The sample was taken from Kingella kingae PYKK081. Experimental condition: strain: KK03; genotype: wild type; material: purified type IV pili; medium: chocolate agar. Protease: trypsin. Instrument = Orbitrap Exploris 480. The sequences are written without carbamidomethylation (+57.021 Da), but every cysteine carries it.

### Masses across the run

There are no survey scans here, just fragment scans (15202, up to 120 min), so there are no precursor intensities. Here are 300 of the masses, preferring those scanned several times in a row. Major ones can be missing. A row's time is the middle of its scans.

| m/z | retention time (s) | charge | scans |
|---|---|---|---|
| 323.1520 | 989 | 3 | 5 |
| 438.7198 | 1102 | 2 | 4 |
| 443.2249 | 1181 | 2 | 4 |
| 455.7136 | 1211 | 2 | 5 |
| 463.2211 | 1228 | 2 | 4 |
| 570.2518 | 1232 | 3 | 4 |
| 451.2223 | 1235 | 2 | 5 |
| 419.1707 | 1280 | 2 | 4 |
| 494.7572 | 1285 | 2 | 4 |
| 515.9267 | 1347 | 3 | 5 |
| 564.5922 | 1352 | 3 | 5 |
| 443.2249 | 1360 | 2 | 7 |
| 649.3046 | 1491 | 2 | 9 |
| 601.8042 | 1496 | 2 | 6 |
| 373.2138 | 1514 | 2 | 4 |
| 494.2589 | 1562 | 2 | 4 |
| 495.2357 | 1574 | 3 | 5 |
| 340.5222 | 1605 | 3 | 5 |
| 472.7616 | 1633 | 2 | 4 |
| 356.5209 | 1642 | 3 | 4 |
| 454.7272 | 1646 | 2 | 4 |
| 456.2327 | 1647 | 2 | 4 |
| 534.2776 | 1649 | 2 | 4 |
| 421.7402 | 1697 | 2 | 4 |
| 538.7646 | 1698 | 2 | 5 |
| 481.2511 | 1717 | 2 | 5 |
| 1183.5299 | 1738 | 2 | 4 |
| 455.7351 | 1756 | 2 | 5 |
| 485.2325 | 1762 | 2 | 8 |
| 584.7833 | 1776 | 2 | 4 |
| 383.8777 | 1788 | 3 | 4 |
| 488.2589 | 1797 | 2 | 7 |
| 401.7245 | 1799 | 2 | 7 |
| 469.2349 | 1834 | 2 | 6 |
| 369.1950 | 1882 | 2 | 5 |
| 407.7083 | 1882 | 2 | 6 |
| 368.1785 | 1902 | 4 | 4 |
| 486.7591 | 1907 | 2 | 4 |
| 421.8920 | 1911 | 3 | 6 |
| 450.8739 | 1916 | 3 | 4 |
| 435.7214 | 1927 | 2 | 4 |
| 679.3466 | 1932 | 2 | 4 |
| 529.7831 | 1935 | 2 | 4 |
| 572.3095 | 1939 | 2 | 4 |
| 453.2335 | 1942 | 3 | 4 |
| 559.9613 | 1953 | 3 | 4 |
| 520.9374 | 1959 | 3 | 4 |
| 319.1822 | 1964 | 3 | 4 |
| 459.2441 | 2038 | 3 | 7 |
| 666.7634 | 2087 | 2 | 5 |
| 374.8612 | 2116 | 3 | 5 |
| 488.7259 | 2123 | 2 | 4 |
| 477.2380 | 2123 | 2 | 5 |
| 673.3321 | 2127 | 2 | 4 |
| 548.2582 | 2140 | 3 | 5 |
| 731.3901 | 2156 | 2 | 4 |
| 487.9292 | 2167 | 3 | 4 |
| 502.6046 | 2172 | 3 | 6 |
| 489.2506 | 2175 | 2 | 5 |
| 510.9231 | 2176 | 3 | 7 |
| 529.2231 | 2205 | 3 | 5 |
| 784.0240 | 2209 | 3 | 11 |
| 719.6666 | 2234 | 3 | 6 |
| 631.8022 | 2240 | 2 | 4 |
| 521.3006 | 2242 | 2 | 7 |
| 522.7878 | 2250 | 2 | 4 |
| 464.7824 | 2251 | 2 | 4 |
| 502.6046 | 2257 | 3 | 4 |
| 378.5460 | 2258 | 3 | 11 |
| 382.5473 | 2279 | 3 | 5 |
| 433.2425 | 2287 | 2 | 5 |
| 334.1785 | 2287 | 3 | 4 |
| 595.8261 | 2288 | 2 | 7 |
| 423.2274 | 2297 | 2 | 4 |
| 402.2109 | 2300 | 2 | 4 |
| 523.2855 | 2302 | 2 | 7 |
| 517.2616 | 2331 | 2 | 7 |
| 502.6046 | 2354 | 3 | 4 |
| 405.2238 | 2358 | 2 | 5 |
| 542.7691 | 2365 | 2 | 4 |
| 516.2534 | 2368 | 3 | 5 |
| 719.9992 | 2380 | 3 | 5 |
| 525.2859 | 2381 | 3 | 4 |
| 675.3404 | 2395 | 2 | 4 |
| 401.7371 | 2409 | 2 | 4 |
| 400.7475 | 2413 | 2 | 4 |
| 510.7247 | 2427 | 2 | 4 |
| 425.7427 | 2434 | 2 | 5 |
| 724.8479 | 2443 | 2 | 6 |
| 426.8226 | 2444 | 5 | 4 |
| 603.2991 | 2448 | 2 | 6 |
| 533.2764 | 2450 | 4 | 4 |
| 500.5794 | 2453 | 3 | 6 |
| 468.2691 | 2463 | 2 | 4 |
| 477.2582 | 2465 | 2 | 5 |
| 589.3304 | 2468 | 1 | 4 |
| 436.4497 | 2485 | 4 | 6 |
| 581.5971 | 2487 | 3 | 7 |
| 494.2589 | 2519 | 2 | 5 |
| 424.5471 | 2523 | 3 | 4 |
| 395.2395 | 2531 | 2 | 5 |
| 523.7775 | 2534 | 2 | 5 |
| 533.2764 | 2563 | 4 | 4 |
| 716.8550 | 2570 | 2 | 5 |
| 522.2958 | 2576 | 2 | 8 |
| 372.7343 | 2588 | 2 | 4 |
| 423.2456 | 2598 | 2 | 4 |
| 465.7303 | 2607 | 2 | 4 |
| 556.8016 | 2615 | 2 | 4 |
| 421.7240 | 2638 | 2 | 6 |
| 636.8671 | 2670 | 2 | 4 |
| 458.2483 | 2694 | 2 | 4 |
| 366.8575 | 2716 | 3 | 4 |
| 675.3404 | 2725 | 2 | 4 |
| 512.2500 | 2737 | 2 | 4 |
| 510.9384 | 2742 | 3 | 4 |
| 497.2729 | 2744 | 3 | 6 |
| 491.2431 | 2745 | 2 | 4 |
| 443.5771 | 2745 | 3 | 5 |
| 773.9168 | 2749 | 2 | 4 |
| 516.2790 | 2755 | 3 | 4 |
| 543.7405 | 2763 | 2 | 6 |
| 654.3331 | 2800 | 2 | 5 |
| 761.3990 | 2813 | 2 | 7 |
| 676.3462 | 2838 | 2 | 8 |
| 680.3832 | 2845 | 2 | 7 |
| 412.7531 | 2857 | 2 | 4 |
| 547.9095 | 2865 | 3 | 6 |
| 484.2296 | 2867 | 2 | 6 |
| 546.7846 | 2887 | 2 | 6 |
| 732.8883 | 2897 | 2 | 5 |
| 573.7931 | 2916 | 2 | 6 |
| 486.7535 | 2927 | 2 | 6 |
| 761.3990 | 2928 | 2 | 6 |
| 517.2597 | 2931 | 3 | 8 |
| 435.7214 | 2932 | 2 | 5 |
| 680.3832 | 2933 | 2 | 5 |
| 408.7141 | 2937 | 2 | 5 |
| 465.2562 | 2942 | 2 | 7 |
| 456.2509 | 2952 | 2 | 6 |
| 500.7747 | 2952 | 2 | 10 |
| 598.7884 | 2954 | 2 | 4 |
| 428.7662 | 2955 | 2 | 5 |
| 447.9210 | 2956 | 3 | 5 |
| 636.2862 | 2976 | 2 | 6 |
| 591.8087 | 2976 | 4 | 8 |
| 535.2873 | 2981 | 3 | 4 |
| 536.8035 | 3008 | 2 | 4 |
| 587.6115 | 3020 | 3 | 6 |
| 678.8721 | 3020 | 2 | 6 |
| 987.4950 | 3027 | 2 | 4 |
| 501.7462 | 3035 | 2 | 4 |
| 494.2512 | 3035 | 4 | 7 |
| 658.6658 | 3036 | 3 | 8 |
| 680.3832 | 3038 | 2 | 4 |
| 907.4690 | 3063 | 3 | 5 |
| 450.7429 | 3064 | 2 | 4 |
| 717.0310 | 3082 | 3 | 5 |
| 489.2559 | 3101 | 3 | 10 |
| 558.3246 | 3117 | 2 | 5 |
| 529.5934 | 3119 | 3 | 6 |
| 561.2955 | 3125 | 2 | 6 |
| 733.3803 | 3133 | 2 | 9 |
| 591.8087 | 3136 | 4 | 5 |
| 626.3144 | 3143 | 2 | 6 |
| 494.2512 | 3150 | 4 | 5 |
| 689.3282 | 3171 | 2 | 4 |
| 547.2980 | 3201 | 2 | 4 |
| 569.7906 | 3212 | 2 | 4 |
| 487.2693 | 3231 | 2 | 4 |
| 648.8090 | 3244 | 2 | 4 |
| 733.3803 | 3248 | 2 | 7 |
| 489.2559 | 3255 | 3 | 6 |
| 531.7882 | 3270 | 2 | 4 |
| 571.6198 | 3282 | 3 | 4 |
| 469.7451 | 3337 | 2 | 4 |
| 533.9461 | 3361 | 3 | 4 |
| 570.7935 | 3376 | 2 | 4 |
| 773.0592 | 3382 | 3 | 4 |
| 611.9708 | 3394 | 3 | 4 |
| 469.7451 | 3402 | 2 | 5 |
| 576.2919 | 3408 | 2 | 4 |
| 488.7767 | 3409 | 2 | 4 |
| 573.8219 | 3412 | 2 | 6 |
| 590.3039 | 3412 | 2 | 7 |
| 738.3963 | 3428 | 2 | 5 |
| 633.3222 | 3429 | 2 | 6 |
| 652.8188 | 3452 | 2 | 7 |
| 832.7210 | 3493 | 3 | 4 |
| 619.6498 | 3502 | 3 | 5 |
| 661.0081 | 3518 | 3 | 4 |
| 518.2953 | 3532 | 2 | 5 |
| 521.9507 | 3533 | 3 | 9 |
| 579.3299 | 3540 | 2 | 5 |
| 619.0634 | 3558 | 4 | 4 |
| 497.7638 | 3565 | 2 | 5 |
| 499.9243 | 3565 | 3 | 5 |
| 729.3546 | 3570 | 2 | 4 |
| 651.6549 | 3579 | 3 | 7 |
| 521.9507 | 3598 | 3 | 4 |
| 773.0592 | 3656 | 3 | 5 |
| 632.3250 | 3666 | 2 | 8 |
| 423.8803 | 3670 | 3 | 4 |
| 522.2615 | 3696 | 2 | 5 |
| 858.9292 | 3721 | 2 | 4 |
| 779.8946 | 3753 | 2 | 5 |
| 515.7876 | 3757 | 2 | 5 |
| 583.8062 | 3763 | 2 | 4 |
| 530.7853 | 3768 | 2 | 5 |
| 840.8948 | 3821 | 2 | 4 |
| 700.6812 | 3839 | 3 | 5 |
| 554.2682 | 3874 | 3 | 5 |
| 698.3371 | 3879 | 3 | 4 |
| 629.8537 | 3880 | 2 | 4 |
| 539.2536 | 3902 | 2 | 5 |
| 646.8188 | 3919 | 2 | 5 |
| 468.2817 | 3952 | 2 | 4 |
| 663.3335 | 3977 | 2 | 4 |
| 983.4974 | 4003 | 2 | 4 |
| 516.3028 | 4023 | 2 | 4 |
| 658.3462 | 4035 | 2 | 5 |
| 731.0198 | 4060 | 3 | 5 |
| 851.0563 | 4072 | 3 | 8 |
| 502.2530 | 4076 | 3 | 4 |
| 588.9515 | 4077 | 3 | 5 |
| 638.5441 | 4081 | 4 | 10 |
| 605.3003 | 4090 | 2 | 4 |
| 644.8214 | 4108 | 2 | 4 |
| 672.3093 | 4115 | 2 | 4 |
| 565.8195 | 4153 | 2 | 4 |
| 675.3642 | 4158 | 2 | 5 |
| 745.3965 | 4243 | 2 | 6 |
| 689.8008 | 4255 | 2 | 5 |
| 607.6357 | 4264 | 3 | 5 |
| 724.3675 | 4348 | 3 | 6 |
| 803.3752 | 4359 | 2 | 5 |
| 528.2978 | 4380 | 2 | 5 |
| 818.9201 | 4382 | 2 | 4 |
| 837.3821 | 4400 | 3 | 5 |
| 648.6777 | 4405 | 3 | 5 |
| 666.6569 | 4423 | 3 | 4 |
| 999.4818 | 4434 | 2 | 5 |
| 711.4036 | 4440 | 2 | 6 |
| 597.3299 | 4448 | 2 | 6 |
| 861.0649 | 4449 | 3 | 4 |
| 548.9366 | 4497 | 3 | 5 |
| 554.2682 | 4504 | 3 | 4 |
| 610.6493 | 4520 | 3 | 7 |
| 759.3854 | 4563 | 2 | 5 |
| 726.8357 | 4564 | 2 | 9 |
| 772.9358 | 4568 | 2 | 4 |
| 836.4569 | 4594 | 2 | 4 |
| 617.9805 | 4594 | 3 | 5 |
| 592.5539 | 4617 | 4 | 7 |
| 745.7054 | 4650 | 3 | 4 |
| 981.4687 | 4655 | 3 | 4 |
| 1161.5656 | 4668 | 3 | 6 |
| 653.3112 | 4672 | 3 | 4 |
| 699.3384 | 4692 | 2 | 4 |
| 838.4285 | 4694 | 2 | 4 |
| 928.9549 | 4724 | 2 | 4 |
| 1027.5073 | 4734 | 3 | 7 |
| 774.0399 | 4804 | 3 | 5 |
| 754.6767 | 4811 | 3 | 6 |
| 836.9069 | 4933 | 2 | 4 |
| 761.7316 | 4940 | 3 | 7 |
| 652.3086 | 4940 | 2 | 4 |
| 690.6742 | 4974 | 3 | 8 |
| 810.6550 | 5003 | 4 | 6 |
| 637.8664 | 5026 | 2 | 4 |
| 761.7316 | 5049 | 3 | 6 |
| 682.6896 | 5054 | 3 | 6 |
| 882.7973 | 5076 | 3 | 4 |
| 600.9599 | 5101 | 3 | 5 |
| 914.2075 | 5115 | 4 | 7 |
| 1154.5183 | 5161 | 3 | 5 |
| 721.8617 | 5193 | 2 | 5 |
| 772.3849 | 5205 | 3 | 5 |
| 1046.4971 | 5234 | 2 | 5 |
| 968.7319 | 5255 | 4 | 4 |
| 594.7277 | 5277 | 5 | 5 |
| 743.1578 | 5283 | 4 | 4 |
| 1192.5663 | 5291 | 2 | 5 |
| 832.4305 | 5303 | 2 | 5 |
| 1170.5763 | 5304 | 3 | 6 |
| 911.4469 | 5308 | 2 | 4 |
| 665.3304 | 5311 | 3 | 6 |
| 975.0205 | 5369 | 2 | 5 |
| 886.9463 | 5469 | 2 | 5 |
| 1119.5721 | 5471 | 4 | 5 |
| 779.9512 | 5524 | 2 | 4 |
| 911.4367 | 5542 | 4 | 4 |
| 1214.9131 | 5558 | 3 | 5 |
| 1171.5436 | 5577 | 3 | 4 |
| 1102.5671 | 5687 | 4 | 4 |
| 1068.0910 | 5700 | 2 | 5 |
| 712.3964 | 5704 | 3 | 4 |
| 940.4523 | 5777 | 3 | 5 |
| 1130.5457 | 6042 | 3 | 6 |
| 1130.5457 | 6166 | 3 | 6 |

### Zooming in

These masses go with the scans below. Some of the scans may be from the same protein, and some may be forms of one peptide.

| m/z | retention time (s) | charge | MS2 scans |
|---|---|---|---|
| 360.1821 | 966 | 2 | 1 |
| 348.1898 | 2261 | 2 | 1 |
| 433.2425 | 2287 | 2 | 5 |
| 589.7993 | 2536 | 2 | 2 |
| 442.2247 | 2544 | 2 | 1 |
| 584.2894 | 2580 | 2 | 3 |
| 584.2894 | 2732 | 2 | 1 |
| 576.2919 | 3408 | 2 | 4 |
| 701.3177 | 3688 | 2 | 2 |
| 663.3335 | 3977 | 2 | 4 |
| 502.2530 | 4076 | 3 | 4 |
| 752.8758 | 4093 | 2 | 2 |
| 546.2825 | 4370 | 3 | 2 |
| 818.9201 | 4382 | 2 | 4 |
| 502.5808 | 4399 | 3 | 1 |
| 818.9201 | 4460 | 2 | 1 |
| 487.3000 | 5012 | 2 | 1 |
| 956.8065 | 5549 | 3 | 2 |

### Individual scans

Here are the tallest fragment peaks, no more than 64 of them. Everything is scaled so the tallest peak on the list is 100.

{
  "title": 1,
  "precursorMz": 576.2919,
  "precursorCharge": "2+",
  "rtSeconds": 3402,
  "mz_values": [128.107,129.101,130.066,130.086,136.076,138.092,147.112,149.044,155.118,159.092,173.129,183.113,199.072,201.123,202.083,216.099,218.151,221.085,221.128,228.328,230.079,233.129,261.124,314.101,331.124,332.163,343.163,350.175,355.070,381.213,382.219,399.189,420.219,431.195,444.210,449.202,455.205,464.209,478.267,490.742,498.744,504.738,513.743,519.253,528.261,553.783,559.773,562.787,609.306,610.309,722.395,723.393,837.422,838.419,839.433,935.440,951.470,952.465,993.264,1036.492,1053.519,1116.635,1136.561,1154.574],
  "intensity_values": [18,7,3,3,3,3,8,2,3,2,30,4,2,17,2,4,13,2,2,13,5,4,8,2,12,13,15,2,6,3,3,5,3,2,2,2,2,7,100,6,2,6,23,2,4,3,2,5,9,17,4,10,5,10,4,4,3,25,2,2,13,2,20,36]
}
Candidate: VTNDLMPYAK, probability 99%
Protein: Opacity protein and related surface antigens (NCTC10529_00437, A0AAX2J1R3)
Annotated peaks: 129.101: y1-H2O; 130.086: y1-NH3; 136.076: Y immonium; 147.112: y1; 173.129: a2; 183.113: b2-H2O; 201.123: b2; 218.151: y2; 331.124: internal-TND; 332.163: internal-PYA; 343.163: internal-NDL; 381.213: y3; 444.210: internal-TNDL; 478.267: y4; 609.306: y5; 722.395: y6; 837.422: y7; 951.470: y8

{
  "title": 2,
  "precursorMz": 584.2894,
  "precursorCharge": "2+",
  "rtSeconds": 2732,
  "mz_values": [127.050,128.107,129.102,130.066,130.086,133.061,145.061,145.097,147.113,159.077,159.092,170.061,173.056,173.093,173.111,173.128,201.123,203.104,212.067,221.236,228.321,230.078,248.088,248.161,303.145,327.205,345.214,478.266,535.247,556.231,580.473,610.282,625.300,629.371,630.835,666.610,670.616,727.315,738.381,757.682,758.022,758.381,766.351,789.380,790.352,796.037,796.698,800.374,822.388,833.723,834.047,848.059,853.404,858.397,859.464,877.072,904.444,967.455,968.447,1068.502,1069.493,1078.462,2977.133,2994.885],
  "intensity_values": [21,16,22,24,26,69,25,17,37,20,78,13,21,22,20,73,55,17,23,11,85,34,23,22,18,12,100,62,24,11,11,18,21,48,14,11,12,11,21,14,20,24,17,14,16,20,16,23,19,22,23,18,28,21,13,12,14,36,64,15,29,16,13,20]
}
Against scan 1, the neutral mass is about 15.99 Da heavier. Recurring here: scan 1's b2, y1 and y4. Shifted by that mass: scan 1's y5 to 625.300, y6 to 738.381, y7 to 853.404, y8 to 967.455.
Candidate: VTNDLM(+15.99)PYAK, probability 99%
Protein: Opacity protein and related surface antigens (NCTC10529_00437, A0AAX2J1R3)
Annotated peaks: 129.102: y1-H2O; 130.086: y1-NH3; 147.113: y1; 173.128: a2; 201.123: b2; 478.266: y4; 625.300: y5; 738.381: y6; 853.404: y7; 967.455: y8; 1068.502: y9

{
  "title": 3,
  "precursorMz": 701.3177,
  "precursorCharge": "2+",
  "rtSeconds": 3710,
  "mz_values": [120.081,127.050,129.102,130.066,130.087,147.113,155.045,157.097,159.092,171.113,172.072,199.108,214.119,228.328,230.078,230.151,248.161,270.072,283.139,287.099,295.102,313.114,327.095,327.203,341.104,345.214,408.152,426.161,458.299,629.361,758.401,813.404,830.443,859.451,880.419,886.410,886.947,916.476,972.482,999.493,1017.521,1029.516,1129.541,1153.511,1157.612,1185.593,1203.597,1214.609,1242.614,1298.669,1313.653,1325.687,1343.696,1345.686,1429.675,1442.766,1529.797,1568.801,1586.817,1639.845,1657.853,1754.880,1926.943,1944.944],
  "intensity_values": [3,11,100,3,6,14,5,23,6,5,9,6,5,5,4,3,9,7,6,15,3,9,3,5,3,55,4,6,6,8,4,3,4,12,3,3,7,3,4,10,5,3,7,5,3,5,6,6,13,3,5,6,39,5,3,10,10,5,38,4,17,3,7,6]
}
Candidate: FTGTDEDGAFSVR, probability 50%; other, probability 50%
Protein: Opacity protein and related surface antigens (NCTC10529_00437, A0AAX2J1R3), if the peptide is right
Annotated peaks: 120.081: F immonium; 880.419: y8; 1153.511: y11

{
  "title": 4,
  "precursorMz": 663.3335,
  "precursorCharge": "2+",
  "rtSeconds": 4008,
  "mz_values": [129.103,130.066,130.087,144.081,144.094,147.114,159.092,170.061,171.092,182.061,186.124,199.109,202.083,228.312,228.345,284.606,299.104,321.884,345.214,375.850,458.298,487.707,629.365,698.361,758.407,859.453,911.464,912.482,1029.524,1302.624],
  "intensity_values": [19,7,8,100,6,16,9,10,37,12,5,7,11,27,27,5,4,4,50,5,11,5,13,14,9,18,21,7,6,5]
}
Candidate: SNNVNVGVGYRF, probability 90%
Protein: Opacity protein and related surface antigens (NCTC10529_00437, A0AAX2J1R3)
Annotated peaks: 202.083: b2; 299.104: b3-NH3; 698.361: y6; 911.464: y8

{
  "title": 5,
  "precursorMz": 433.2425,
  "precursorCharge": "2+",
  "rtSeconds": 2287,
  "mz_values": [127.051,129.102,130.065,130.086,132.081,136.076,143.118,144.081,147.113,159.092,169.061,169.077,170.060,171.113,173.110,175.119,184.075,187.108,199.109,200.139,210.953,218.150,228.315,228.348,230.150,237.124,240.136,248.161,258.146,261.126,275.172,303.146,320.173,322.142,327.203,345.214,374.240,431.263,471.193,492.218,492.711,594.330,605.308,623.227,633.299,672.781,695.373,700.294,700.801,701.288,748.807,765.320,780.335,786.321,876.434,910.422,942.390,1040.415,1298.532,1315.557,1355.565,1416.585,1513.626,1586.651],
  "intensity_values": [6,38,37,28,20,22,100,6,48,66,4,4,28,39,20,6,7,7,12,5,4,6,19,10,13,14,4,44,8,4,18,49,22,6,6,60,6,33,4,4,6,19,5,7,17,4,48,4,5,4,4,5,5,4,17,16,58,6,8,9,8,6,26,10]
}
Candidate: GITYGVGAK, probability 99%
Protein: Opacity protein and related surface antigens (NCTC10529_00437, A0AAX2J1R3)
Annotated peaks: 129.102: y1-H2O; 130.086: y1-NH3; 136.076: Y immonium; 143.118: a2; 147.113: y1; 171.113: b2; 200.139: y2-H2O; 218.150: y2; 258.146: y3-NH3; 275.172: y3; 322.142: internal-TYG; 374.240: y4; 431.263: y5; 594.330: y6; 695.373: y7

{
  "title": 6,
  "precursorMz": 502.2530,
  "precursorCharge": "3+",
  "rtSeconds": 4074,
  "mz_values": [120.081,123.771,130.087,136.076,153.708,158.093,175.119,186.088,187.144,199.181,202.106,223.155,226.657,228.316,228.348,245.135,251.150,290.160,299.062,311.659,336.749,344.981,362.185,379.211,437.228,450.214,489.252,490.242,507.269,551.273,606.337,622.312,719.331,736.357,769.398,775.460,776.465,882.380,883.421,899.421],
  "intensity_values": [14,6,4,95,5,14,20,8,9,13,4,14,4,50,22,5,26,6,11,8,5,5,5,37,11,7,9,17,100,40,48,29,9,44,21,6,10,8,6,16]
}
Candidate: HLWNANYVQGFR, probability 99%
Protein: Opacity protein and related surface antigens (NCTC10529_00437, A0AAX2J1R3)
Annotated peaks: 120.081: F immonium; 136.076: Y immonium; 158.093: y1-NH3; 175.119: y1; 186.088: internal-NA; 223.155: a2; 251.150: b2; 311.659: b5 2+; 362.185: y3-NH3; 379.211: y3; 437.228: b3; 450.214: b7 2+; 490.242: y4-NH3; 507.269: y4; 551.273: b4; 606.337: y5; 622.312: b5; 719.331: b6-NH3; 736.357: b6; 769.398: y6; 882.380: b7-NH3; 899.421: b7

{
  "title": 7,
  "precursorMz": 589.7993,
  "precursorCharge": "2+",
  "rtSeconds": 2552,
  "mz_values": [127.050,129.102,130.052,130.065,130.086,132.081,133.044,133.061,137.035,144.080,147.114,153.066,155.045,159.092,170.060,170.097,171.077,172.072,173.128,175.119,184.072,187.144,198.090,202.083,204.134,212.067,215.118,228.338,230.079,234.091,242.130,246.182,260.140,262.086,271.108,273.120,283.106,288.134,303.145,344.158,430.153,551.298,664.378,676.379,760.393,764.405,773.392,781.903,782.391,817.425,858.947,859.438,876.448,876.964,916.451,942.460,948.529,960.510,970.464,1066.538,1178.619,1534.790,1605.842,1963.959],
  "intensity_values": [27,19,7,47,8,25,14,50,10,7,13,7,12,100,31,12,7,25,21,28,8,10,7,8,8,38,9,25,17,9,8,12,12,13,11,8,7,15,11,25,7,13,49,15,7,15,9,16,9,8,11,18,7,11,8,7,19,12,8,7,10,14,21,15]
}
Compared with scan 4, this peptide measures about 147.07 Da lighter. Recurring here: scan 4's b2. Moved by the same mass: that scan's y6 to 551.298 (y5 here), y8 to 764.405 (y7 here).
Candidate: SNNVNVGVGYR, probability 90%
Protein: Opacity protein and related surface antigens (NCTC10529_00437, A0AAX2J1R3)
Annotated peaks: 175.119: y1; 184.072: b2-H2O; 202.083: b2; 288.134: a3; 551.298: y5; 764.405: y7

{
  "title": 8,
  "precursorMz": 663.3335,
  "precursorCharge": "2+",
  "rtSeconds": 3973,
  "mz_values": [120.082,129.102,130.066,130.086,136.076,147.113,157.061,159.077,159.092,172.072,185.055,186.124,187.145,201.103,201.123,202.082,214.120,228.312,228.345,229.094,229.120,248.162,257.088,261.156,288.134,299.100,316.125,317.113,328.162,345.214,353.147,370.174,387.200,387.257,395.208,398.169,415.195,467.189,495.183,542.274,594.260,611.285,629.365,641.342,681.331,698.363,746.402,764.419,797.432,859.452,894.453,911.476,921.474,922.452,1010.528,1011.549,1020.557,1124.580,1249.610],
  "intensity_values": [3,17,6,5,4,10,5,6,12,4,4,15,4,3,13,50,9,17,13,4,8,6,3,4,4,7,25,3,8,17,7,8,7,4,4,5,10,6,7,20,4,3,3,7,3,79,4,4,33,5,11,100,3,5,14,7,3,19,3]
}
Same precursor as scan 4. Shared peaks include that scan's b2, y6 and y8.
Candidate: SNNVNVGVGYRF, probability 99%
Protein: Opacity protein and related surface antigens (NCTC10529_00437, A0AAX2J1R3)
Annotated peaks: 120.082: F immonium; 136.076: Y immonium; 185.055: b2-NH3; 186.124: internal-NV-CO; 202.082: b2; 214.120: internal-NV; 229.094: internal-NN; 288.134: a3; 299.100: b3-NH3; 316.125: b3; 328.162: internal-NNV; 387.200: a4; 398.169: b4-NH3; 415.195: b4; 542.274: y4; 611.285: b6-NH3; 641.342: y5; 681.331: y6-NH3; 698.363: y6; 797.432: y7; 894.453: y8-NH3; 911.476: y8; 1124.580: y10

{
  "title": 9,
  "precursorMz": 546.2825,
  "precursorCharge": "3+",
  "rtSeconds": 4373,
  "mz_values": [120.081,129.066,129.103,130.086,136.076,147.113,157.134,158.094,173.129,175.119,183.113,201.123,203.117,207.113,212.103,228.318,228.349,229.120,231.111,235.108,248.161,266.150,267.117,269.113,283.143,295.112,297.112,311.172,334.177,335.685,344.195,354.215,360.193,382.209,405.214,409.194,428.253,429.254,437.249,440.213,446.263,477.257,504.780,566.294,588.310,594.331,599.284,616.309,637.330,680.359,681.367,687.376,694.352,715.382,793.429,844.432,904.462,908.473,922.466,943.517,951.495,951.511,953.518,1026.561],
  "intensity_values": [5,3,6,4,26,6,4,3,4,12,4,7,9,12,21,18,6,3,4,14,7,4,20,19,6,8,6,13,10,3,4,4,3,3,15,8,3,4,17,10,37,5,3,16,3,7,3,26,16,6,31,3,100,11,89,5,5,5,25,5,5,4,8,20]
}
Candidate: YAVAPNVEVGAEYVR, probability 99%
Protein: Opacity protein and related surface antigens (NCTC10529_00437, A0AAX2J1R3)
Annotated peaks: 129.066: internal-GA; 136.076: Y immonium; 158.094: y1-NH3; 175.119: y1; 201.123: internal-VE-CO; 207.113: a2; 212.103: internal-PN; 229.120: internal-VE; 235.108: b2; 283.143: internal-APN; 311.172: internal-PNV; 334.177: b3; 382.209: internal-VAPN; 405.214: b4; 437.249: y3; 440.213: internal-PNVE; 566.294: y4; 588.310: a6; 599.284: b6-NH3; 616.309: b6; 637.330: y5; 694.352: y6; 715.382: b7; 922.466: y8

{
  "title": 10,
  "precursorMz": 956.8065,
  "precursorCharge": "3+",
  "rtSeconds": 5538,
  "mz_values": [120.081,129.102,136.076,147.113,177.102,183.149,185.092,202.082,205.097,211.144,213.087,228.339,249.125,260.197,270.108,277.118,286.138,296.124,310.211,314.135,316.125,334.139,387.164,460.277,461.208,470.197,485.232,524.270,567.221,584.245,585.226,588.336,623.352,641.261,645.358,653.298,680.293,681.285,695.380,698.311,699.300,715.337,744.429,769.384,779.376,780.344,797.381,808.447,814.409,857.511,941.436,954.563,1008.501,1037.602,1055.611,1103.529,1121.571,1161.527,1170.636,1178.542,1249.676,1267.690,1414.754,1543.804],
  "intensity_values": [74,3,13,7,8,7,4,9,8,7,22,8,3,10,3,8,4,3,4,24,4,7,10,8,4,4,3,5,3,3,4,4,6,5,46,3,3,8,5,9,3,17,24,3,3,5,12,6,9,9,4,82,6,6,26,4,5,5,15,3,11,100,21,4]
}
Candidate: NSNATNLVGSYGFEFPDTPLVGQAELK, probability 99%
Protein: Opacity protein and related surface antigens (NCTC10529_00437, A0AAX2J1R3)
Annotated peaks: 120.081: F immonium; 129.102: y1-H2O; 136.076: Y immonium; 147.113: y1; 177.102: internal-GF-CO; 183.149: internal-PL-CO; 185.092: internal-PD-CO; 202.082: b2; 205.097: internal-GF; 211.144: internal-PL; 213.087: internal-PD; 249.125: internal-FE-CO; 260.197: y2; 277.118: internal-FE; 296.124: internal-PDT-H2O; 310.211: internal-PLV; 314.135: internal-PDT; 316.125: b3; 334.139: internal-GFE; 387.164: b4; 460.277: y4; 470.197: b5-H2O; 524.270: internal-PDTPL; 584.245: b6-H2O; 585.226: b6-NH3; 588.336: y5; 645.358: y6; 698.311: b7-NH3; 715.337: b7; 744.429: y7; 797.381: b8-NH3; 814.409: b8; 857.511: y8; 941.436: b10-NH3; 954.563: y9; 1037.602: y10-H2O; 1055.611: y10; 1161.527: b12-NH3; 1170.636: y11; 1178.542: b12; 1249.676: y12-H2O; 1267.690: y12; 1414.754: y13; 1543.804: y14

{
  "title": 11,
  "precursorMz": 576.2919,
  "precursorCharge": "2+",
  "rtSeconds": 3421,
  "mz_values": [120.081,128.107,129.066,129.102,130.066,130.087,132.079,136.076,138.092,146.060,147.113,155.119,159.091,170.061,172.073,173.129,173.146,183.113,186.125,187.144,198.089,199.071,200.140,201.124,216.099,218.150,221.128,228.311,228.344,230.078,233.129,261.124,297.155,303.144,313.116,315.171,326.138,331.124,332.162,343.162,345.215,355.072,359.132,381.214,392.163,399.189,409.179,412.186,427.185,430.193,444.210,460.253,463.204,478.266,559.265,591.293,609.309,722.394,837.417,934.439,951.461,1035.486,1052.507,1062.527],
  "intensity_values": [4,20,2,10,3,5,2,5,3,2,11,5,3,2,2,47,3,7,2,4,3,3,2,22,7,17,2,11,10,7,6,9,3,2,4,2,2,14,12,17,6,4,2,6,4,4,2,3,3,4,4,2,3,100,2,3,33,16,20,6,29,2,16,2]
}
The same precursor as scan 1 and at about the same time. Recurring here: that scan's y1, y2, y3, y4, y5, y6, y7 and y8.
Candidate: VTNDLMPYAK, probability 99%
Protein: Opacity protein and related surface antigens (NCTC10529_00437, A0AAX2J1R3)
Annotated peaks: 129.102: y1-H2O; 130.087: y1-NH3; 136.076: Y immonium; 147.113: y1; 173.129: a2; 183.113: b2-H2O; 198.089: internal-TN-H2O; 200.140: y2-H2O; 201.124: b2; 216.099: internal-TN; 218.150: y2; 230.078: internal-ND; 233.129: internal-PY-CO; 261.124: internal-PY; 297.155: b3-H2O; 313.116: internal-TND-H2O; 331.124: internal-TND; 332.162: internal-PYA; 343.162: internal-NDL; 381.214: y3; 392.163: internal-MPY; 412.186: b4-H2O; 430.193: b4; 444.210: internal-TNDL; 460.253: y4-H2O; 463.204: internal-MPYA; 478.266: y4; 609.309: y5; 722.394: y6; 837.417: y7; 934.439: b8; 951.461: y8; 1035.486: y9-NH3; 1052.507: y9

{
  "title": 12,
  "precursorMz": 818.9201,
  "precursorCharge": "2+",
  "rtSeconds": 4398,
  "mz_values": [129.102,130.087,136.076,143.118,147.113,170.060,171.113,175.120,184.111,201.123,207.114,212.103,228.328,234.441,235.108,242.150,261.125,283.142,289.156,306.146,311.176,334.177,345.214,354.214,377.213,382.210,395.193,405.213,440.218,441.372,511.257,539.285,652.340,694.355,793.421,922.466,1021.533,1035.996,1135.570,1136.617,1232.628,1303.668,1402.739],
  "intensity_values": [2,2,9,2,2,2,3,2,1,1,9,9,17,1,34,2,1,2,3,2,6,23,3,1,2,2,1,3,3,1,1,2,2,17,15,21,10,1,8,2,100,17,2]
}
Same neutral mass as scan 9, at another charge and at about the same time. Recurring here: that scan's b2, b3, b4, y1, y6 and y8.
Candidate: YAVAPNVEVGAEYVR, probability 99%
Protein: Opacity protein and related surface antigens (NCTC10529_00437, A0AAX2J1R3)
Annotated peaks: 136.076: Y immonium; 143.118: internal-AV-CO; 171.113: internal-AV; 175.120: y1; 207.114: a2; 212.103: internal-PN; 235.108: b2; 242.150: internal-AVA; 283.142: internal-APN; 334.177: b3; 382.210: internal-VAPN; 405.213: b4; 440.218: internal-PNVE; 539.285: internal-PNVEV; 652.340: y12 2+; 694.355: y6; 793.421: y7; 922.466: y8; 1021.533: y9; 1135.570: y10; 1232.628: y11; 1303.668: y12; 1402.739: y13

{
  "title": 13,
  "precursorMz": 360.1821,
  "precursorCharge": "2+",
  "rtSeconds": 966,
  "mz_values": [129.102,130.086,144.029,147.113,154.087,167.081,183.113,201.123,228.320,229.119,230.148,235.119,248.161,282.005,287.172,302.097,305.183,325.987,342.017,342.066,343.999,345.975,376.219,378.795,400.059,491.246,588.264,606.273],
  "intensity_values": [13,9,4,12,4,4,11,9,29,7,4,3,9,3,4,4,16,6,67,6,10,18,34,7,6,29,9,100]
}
Candidate: IDDAGTK, probability 99%
Protein: Opacity protein and related surface antigens (NCTC10529_00437, A0AAX2J1R3)
Annotated peaks: 129.102: y1-H2O; 130.086: y1-NH3; 147.113: y1; 201.123: a2; 229.119: b2; 230.148: y2-H2O; 248.161: y2; 287.172: y3-H2O; 302.097: internal-DDA; 305.183: y3; 376.219: y4; 491.246: y5; 588.264: y6-H2O; 606.273: y6

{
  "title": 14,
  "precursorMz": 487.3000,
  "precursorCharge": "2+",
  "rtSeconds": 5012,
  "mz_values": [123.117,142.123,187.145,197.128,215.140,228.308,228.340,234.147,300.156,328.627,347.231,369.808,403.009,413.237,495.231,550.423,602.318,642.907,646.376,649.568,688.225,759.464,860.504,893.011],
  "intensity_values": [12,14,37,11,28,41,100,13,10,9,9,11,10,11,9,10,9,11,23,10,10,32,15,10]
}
Candidate: LTLADIISK, probability 99%
Protein: 2-oxoglutarate dehydrogenase E1 component (sucA, A0AAX2J4S2)
Annotated peaks: 187.145: a2; 197.128: b2-H2O; 215.140: b2; 234.147: y2; 300.156: internal-LAD; 347.231: y3; 646.376: y6; 759.464: y7; 860.504: y8

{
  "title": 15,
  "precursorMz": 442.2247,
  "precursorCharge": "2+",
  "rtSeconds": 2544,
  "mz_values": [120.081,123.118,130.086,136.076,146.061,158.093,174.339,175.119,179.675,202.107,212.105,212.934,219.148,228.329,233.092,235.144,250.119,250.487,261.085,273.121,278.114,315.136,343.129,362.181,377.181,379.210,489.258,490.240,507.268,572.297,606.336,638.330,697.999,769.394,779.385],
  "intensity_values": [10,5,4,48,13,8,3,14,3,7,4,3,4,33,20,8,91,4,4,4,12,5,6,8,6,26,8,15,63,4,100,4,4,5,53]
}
Relative to scan 6, the neutral mass is about 621.30 Da lighter. Shared peaks include that scan's y1, y3, y4, y5 and y6. Moved by the same mass: that scan's b7 to 278.114 (b2 here).
Candidate: NYVQGFR, probability 99%
Protein: Opacity protein and related surface antigens (NCTC10529_00437, A0AAX2J1R3)
Annotated peaks: 120.081: F immonium; 136.076: Y immonium; 158.093: y1-NH3; 175.119: y1; 250.119: a2; 261.085: b2-NH3; 278.114: b2; 362.181: y3-NH3; 377.181: b3; 379.210: y3; 489.258: y4-H2O; 490.240: y4-NH3; 507.268: y4; 606.336: y5; 769.394: y6

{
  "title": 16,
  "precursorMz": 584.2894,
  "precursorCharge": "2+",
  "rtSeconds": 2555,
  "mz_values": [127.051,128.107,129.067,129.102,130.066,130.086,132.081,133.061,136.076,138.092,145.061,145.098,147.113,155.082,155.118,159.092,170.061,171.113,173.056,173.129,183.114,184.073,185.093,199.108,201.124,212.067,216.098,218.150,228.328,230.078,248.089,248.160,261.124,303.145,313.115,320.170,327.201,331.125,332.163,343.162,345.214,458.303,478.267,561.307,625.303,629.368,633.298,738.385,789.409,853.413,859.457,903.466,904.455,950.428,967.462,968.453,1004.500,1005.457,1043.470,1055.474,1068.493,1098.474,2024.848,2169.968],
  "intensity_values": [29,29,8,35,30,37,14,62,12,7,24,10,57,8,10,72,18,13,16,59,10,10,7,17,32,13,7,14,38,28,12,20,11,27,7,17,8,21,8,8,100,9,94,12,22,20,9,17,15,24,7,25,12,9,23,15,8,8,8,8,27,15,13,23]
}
Same precursor as scan 2, but 3 min earlier. The peaks in common include that scan's b2, y1, y4, y5, y6, y7 and y8.
Candidate: VTNDLM(+15.99)PYAK, probability 99%
Protein: Opacity protein and related surface antigens (NCTC10529_00437, A0AAX2J1R3)
Annotated peaks: 129.102: y1-H2O; 130.086: y1-NH3; 136.076: Y immonium; 147.113: y1; 173.129: a2; 183.114: b2-H2O; 201.124: b2; 218.150: y2; 313.115: internal-TND-H2O; 331.125: internal-TND; 332.163: internal-PYA; 343.162: internal-NDL; 478.267: y4; 561.307: y5-CH4SO; 625.303: y5; 738.385: y6; 853.413: y7; 950.428: b8; 967.462: y8

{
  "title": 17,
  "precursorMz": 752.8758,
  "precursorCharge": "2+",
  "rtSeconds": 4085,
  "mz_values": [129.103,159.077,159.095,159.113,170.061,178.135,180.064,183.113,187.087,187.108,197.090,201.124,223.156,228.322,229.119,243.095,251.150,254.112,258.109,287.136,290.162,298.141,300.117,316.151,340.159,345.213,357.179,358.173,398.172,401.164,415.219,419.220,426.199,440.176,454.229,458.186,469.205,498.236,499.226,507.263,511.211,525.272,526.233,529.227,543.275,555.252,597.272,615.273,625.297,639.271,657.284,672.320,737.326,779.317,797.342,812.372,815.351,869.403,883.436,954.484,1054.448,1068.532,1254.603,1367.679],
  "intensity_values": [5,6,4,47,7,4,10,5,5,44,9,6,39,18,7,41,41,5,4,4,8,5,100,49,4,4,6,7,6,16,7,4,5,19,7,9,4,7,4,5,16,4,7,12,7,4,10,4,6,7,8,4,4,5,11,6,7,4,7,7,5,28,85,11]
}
Candidate: HLWNANYVQGFR, probability 99%
Protein: Opacity protein and related surface antigens (NCTC10529_00437, A0AAX2J1R3)
Annotated peaks: 159.095: W immonium; 223.156: a2; 251.150: b2; 419.220: b3-H2O; 507.263: y4; 555.252: b9-NH3 2+; 883.436: y7; 954.484: y8; 1068.532: y9; 1254.603: y10; 1367.679: y11

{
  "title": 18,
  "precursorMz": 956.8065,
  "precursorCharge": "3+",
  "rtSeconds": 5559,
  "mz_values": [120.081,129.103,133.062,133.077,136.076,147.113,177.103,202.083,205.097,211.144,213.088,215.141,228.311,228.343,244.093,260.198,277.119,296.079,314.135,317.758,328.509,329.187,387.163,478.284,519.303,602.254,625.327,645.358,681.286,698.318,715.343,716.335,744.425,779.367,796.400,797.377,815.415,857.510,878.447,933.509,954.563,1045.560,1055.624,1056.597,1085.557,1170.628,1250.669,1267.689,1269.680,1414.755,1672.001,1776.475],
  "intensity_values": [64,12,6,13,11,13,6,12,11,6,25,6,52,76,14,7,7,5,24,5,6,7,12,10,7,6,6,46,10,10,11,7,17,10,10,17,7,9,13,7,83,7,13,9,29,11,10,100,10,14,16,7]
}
Same precursor as scan 10 and at about the same time. Recurring here: that scan's y2, y6, y7, y8, y9, y11, y12 and y13.
Candidate: NSNATNLVGSYGFEFPDTPLVGQAELK, probability 99%
Protein: Opacity protein and related surface antigens (NCTC10529_00437, A0AAX2J1R3)
Annotated peaks: 120.081: F immonium; 129.103: y1-H2O; 136.076: Y immonium; 147.113: y1; 177.103: internal-GF-CO; 202.083: b2; 205.097: internal-GF; 211.144: internal-PL; 213.088: internal-PD; 260.198: y2; 277.119: internal-FE; 314.135: internal-PDT; 387.163: b4; 519.303: y10-H2O 2+; 602.254: b6; 645.358: y6; 698.318: b7-NH3; 715.343: b7; 744.425: y7; 796.400: b8-H2O; 797.377: b8-NH3; 857.510: y8; 954.563: y9; 1170.628: y11; 1250.669: y12-NH3; 1267.689: y12; 1414.755: y13

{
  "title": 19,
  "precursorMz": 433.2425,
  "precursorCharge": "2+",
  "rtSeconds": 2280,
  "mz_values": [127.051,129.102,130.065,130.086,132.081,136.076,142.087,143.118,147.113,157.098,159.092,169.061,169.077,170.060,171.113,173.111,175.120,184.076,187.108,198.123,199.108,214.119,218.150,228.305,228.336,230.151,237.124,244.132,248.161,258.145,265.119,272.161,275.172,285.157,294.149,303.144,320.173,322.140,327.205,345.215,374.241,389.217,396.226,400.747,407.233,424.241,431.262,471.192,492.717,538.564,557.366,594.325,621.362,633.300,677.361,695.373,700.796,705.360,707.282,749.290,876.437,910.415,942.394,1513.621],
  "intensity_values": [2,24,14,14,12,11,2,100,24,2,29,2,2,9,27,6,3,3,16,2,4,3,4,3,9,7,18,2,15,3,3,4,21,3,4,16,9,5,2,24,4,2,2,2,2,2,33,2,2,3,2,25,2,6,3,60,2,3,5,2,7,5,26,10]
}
The same precursor as scan 5 and at about the same time. Shared peaks include that scan's b2, y1, y2, y3, y4, y5, y6 and y7.
Candidate: GITYGVGAK, probability 99%
Protein: Opacity protein and related surface antigens (NCTC10529_00437, A0AAX2J1R3)
Annotated peaks: 129.102: y1-H2O; 130.086: y1-NH3; 136.076: Y immonium; 143.118: a2; 147.113: y1; 157.098: internal-GV; 171.113: b2; 214.119: internal-GVG; 218.150: y2; 237.124: internal-TY-CO; 258.145: y3-NH3; 265.119: internal-TY; 272.161: b3; 275.172: y3; 285.157: internal-GVGA; 322.140: internal-TYG; 374.241: y4; 424.241: precursor-H2O 2+; 431.262: y5; 594.325: y6; 677.361: y7-H2O; 695.373: y7

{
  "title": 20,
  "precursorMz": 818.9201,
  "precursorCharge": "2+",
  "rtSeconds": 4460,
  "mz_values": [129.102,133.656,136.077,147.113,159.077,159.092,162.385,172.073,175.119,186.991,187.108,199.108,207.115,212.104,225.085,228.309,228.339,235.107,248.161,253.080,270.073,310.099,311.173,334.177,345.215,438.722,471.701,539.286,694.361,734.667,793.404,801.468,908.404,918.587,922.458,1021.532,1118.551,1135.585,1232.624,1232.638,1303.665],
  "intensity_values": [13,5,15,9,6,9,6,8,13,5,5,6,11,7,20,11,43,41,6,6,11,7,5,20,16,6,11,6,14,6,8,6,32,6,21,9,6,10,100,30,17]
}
The same precursor as scan 12. The peaks in common include scan 12's b3, y1, y6, y8, y9, y10, y11 and y12.
Candidate: YAVAPNVEVGAEYVR, probability 99%
Protein: Opacity protein and related surface antigens (NCTC10529_00437, A0AAX2J1R3)
Annotated peaks: 136.077: Y immonium; 175.119: y1; 207.115: a2; 212.104: internal-PN; 235.107: b2; 311.173: internal-PNV; 334.177: b3; 539.286: internal-PNVEV; 694.361: y6; 922.458: y8; 1021.532: y9; 1118.551: y10-NH3; 1135.585: y10; 1232.624: y11; 1303.665: y12

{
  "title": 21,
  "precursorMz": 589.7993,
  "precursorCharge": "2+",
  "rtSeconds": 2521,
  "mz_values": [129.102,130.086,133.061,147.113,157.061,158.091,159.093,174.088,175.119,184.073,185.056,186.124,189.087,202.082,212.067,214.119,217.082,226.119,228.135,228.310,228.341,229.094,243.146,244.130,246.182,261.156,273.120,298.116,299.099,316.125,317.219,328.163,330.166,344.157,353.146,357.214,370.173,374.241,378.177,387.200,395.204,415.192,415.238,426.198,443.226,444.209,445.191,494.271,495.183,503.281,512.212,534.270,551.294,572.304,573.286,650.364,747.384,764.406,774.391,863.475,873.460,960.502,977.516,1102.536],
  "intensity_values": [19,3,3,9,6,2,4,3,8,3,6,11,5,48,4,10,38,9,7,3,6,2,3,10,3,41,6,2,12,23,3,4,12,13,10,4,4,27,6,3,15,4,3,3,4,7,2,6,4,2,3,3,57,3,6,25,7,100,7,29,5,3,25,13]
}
The same precursor as scan 7. Recurring here: that scan's b2, y1, y5 and y7.
Candidate: SNNVNVGVGYR, probability 99%
Protein: Opacity protein and related surface antigens (NCTC10529_00437, A0AAX2J1R3)
Annotated peaks: 158.091: y1-NH3; 174.088: a2; 175.119: y1; 184.073: b2-H2O; 185.056: b2-NH3; 186.124: internal-NV-CO; 202.082: b2; 214.119: internal-NV; 229.094: internal-NN; 298.116: b3-H2O; 299.099: b3-NH3; 316.125: b3; 328.163: internal-NNV; 378.177: y3-NH3; 387.200: a4; 395.204: y3; 415.192: b4; 494.271: y4; 512.212: b5-NH3; 534.270: y5-NH3; 551.294: y5; 650.364: y6; 747.384: y7-NH3; 764.406: y7; 863.475: y8; 977.516: y9

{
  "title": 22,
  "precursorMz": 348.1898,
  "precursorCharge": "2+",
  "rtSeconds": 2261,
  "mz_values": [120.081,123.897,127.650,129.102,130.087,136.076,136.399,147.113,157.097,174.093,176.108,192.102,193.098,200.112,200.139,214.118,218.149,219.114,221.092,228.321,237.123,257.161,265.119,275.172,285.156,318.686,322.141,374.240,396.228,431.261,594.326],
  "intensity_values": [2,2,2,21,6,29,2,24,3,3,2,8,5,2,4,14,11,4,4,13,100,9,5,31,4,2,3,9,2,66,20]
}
Against scan 5, the neutral mass is about 170.11 Da lighter. The peaks in common include that scan's y1, y2, y3, y4, y5 and y6.
Candidate: TYGVGAK, probability 99%
Protein: Opacity protein and related surface antigens (NCTC10529_00437, A0AAX2J1R3)
Annotated peaks: 129.102: y1-H2O; 130.087: y1-NH3; 136.076: Y immonium; 147.113: y1; 157.097: internal-GV; 193.098: internal-YG-CO; 200.139: y2-H2O; 214.118: internal-GVG; 218.149: y2; 221.092: internal-YG; 237.123: a2; 257.161: y3-H2O; 265.119: b2; 275.172: y3; 285.156: internal-GVGA; 322.141: b3; 374.240: y4; 431.261: y5; 594.326: y6

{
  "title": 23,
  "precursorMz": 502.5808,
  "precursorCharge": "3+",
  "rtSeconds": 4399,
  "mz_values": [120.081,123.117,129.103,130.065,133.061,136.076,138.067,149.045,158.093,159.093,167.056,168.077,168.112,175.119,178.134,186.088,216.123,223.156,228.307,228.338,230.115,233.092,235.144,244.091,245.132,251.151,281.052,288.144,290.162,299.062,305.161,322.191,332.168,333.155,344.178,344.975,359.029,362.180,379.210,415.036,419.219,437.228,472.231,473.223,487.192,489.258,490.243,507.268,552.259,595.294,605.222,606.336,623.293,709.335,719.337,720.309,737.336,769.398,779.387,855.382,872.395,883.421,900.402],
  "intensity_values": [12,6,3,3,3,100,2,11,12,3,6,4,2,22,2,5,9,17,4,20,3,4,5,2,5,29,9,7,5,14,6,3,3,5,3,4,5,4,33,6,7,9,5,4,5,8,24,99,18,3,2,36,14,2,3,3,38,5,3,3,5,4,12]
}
Compared with scan 6, this peptide measures about 0.98 Da heavier. The peaks in common include that scan's b2, b3, y1, y3, y4, y5 and y6. Moved by the same mass: scan 6's b4 to 552.259, b5 to 623.293, b6 to 737.336, b7 to 900.402.
Candidate: HLWN(+0.98)ANYVQGFR, probability 99%
Protein: Opacity protein and related surface antigens (NCTC10529_00437, A0AAX2J1R3)
Annotated peaks: 120.081: F immonium; 136.076: Y immonium; 158.093: y1-NH3; 159.093: W immonium; 175.119: y1; 186.088: internal-AN; 223.156: a2; 251.151: b2; 305.161: y2-NH3; 322.191: y2; 333.155: internal-QGF; 362.180: y3-NH3; 379.210: y3; 419.219: b3-H2O; 437.228: b3; 487.192: internal-WN(+0.98)AN; 489.258: y4-H2O; 490.243: y4-NH3; 507.268: y4; 552.259: b4; 606.336: y5; 623.293: b5; 720.309: b6-NH3; 737.336: b6; 769.398: y6; 900.402: b7

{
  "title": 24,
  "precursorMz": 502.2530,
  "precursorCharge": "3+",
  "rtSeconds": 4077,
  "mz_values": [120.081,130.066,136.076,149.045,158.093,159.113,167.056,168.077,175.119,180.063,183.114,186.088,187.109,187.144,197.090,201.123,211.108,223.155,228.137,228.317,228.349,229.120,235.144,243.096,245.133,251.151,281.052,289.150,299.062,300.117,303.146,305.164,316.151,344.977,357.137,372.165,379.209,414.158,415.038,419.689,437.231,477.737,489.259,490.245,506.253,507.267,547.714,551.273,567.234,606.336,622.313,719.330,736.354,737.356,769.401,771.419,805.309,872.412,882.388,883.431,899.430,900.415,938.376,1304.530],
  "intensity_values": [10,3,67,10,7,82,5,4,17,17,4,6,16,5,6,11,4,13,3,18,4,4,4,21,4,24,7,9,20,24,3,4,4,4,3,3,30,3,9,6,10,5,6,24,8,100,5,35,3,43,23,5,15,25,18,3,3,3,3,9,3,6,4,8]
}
The same precursor as scan 6 and at about the same time. Shared peaks include scan 6's b4, b5, b6, y1, y3, y4, y5 and y6.
Candidate: HLWNANYVQGFR, probability 99%
Protein: Opacity protein and related surface antigens (NCTC10529_00437, A0AAX2J1R3)
Annotated peaks: 120.081: F immonium; 136.076: Y immonium; 158.093: y1-NH3; 175.119: y1; 186.088: internal-NA; 223.155: a2; 251.151: b2; 303.146: b5-NH3 2+; 305.164: y2-NH3; 372.165: internal-WNA; 379.209: y3; 437.231: b3; 477.737: y8 2+; 489.259: y4-H2O; 490.245: y4-NH3; 507.267: y4; 551.273: b4; 606.336: y5; 622.313: b5; 719.330: b6-NH3; 736.354: b6; 769.401: y6; 882.388: b7-NH3; 883.431: y7

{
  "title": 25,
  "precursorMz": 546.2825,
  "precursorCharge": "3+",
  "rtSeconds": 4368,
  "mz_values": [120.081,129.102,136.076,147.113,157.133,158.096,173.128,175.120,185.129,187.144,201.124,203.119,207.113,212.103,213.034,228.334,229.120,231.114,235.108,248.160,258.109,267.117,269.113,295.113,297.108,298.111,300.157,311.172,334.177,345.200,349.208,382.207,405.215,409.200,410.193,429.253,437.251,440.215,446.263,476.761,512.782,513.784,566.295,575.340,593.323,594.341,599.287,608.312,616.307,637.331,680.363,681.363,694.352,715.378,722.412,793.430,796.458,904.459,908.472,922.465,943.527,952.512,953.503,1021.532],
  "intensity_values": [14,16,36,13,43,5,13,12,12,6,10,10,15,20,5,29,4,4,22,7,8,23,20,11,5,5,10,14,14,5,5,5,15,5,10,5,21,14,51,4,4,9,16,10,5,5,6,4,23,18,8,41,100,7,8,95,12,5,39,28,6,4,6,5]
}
The same precursor as scan 9 and at about the same time. Recurring here: that scan's b6, b7, y1, y3, y4, y5, y6 and y8.
Candidate: YAVAPNVEVGAEYVR, probability 99%
Protein: Opacity protein and related surface antigens (NCTC10529_00437, A0AAX2J1R3)
Annotated peaks: 136.076: Y immonium; 175.120: y1; 201.124: internal-VE-CO; 207.113: a2; 212.103: internal-PN; 229.120: internal-VE; 235.108: b2; 258.109: internal-GAE; 311.172: internal-PNV; 334.177: b3; 382.207: internal-VAPN; 405.215: b4; 437.251: y3; 440.215: internal-PNVE; 566.295: y4; 599.287: b6-NH3; 616.307: b6; 637.331: y5; 694.352: y6; 715.378: b7; 904.459: y8-H2O; 922.465: y8; 1021.532: y9

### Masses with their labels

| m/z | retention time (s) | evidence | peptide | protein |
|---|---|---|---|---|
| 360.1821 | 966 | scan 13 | IDDAGTK | Opacity protein and related surface antigens (A0AAX2J1R3) |
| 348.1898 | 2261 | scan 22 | TYGVGAK | Opacity protein and related surface antigens (A0AAX2J1R3) |
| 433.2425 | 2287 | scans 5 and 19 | GITYGVGAK | Opacity protein and related surface antigens (A0AAX2J1R3) |
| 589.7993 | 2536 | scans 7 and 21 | SNNVNVGVGYR | Opacity protein and related surface antigens (A0AAX2J1R3) |
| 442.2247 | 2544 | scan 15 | NYVQGFR | Opacity protein and related surface antigens (A0AAX2J1R3) |
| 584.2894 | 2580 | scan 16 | VTNDLM(+15.99)PYAK | Opacity protein and related surface antigens (A0AAX2J1R3) |
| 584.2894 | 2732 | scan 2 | VTNDLM(+15.99)PYAK | Opacity protein and related surface antigens (A0AAX2J1R3) |
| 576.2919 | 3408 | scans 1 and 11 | VTNDLMPYAK | Opacity protein and related surface antigens (A0AAX2J1R3) |
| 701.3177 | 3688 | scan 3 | FTGTDEDGAFSVR (uncertain) | Opacity protein and related surface antigens (A0AAX2J1R3), if the peptide is right |
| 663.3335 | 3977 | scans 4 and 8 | SNNVNVGVGYRF | Opacity protein and related surface antigens (A0AAX2J1R3) |
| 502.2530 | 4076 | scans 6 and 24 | HLWNANYVQGFR | Opacity protein and related surface antigens (A0AAX2J1R3) |
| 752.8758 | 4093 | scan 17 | HLWNANYVQGFR | Opacity protein and related surface antigens (A0AAX2J1R3) |
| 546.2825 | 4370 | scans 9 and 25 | YAVAPNVEVGAEYVR | Opacity protein and related surface antigens (A0AAX2J1R3) |
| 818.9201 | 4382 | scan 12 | YAVAPNVEVGAEYVR | Opacity protein and related surface antigens (A0AAX2J1R3) |
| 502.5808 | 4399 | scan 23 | HLWN(+0.98)ANYVQGFR | Opacity protein and related surface antigens (A0AAX2J1R3) |
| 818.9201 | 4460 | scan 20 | YAVAPNVEVGAEYVR | Opacity protein and related surface antigens (A0AAX2J1R3) |
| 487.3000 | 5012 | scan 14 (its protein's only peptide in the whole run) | LTLADIISK | sucA (rests on one peptide) |
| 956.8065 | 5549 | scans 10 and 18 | NSNATNLVGSYGFEFPDTPLVGQAELK | Opacity protein and related surface antigens (A0AAX2J1R3) |

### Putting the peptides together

- Scans 1, 2, 4, 5, 6, 7, 8, 9, 10, 11, 12, 13, 15, 16, 17, 18, 19, 20, 21, 22, 23, 24 and 25: 10 peptides of Opacity protein and related surface antigens (NCTC10529_00437, A0AAX2J1R3). These scans cover residues 48-74, 82-88, 91-112, 135-158 and 174-185 of its 185 residues. Scan 3 may belong here too.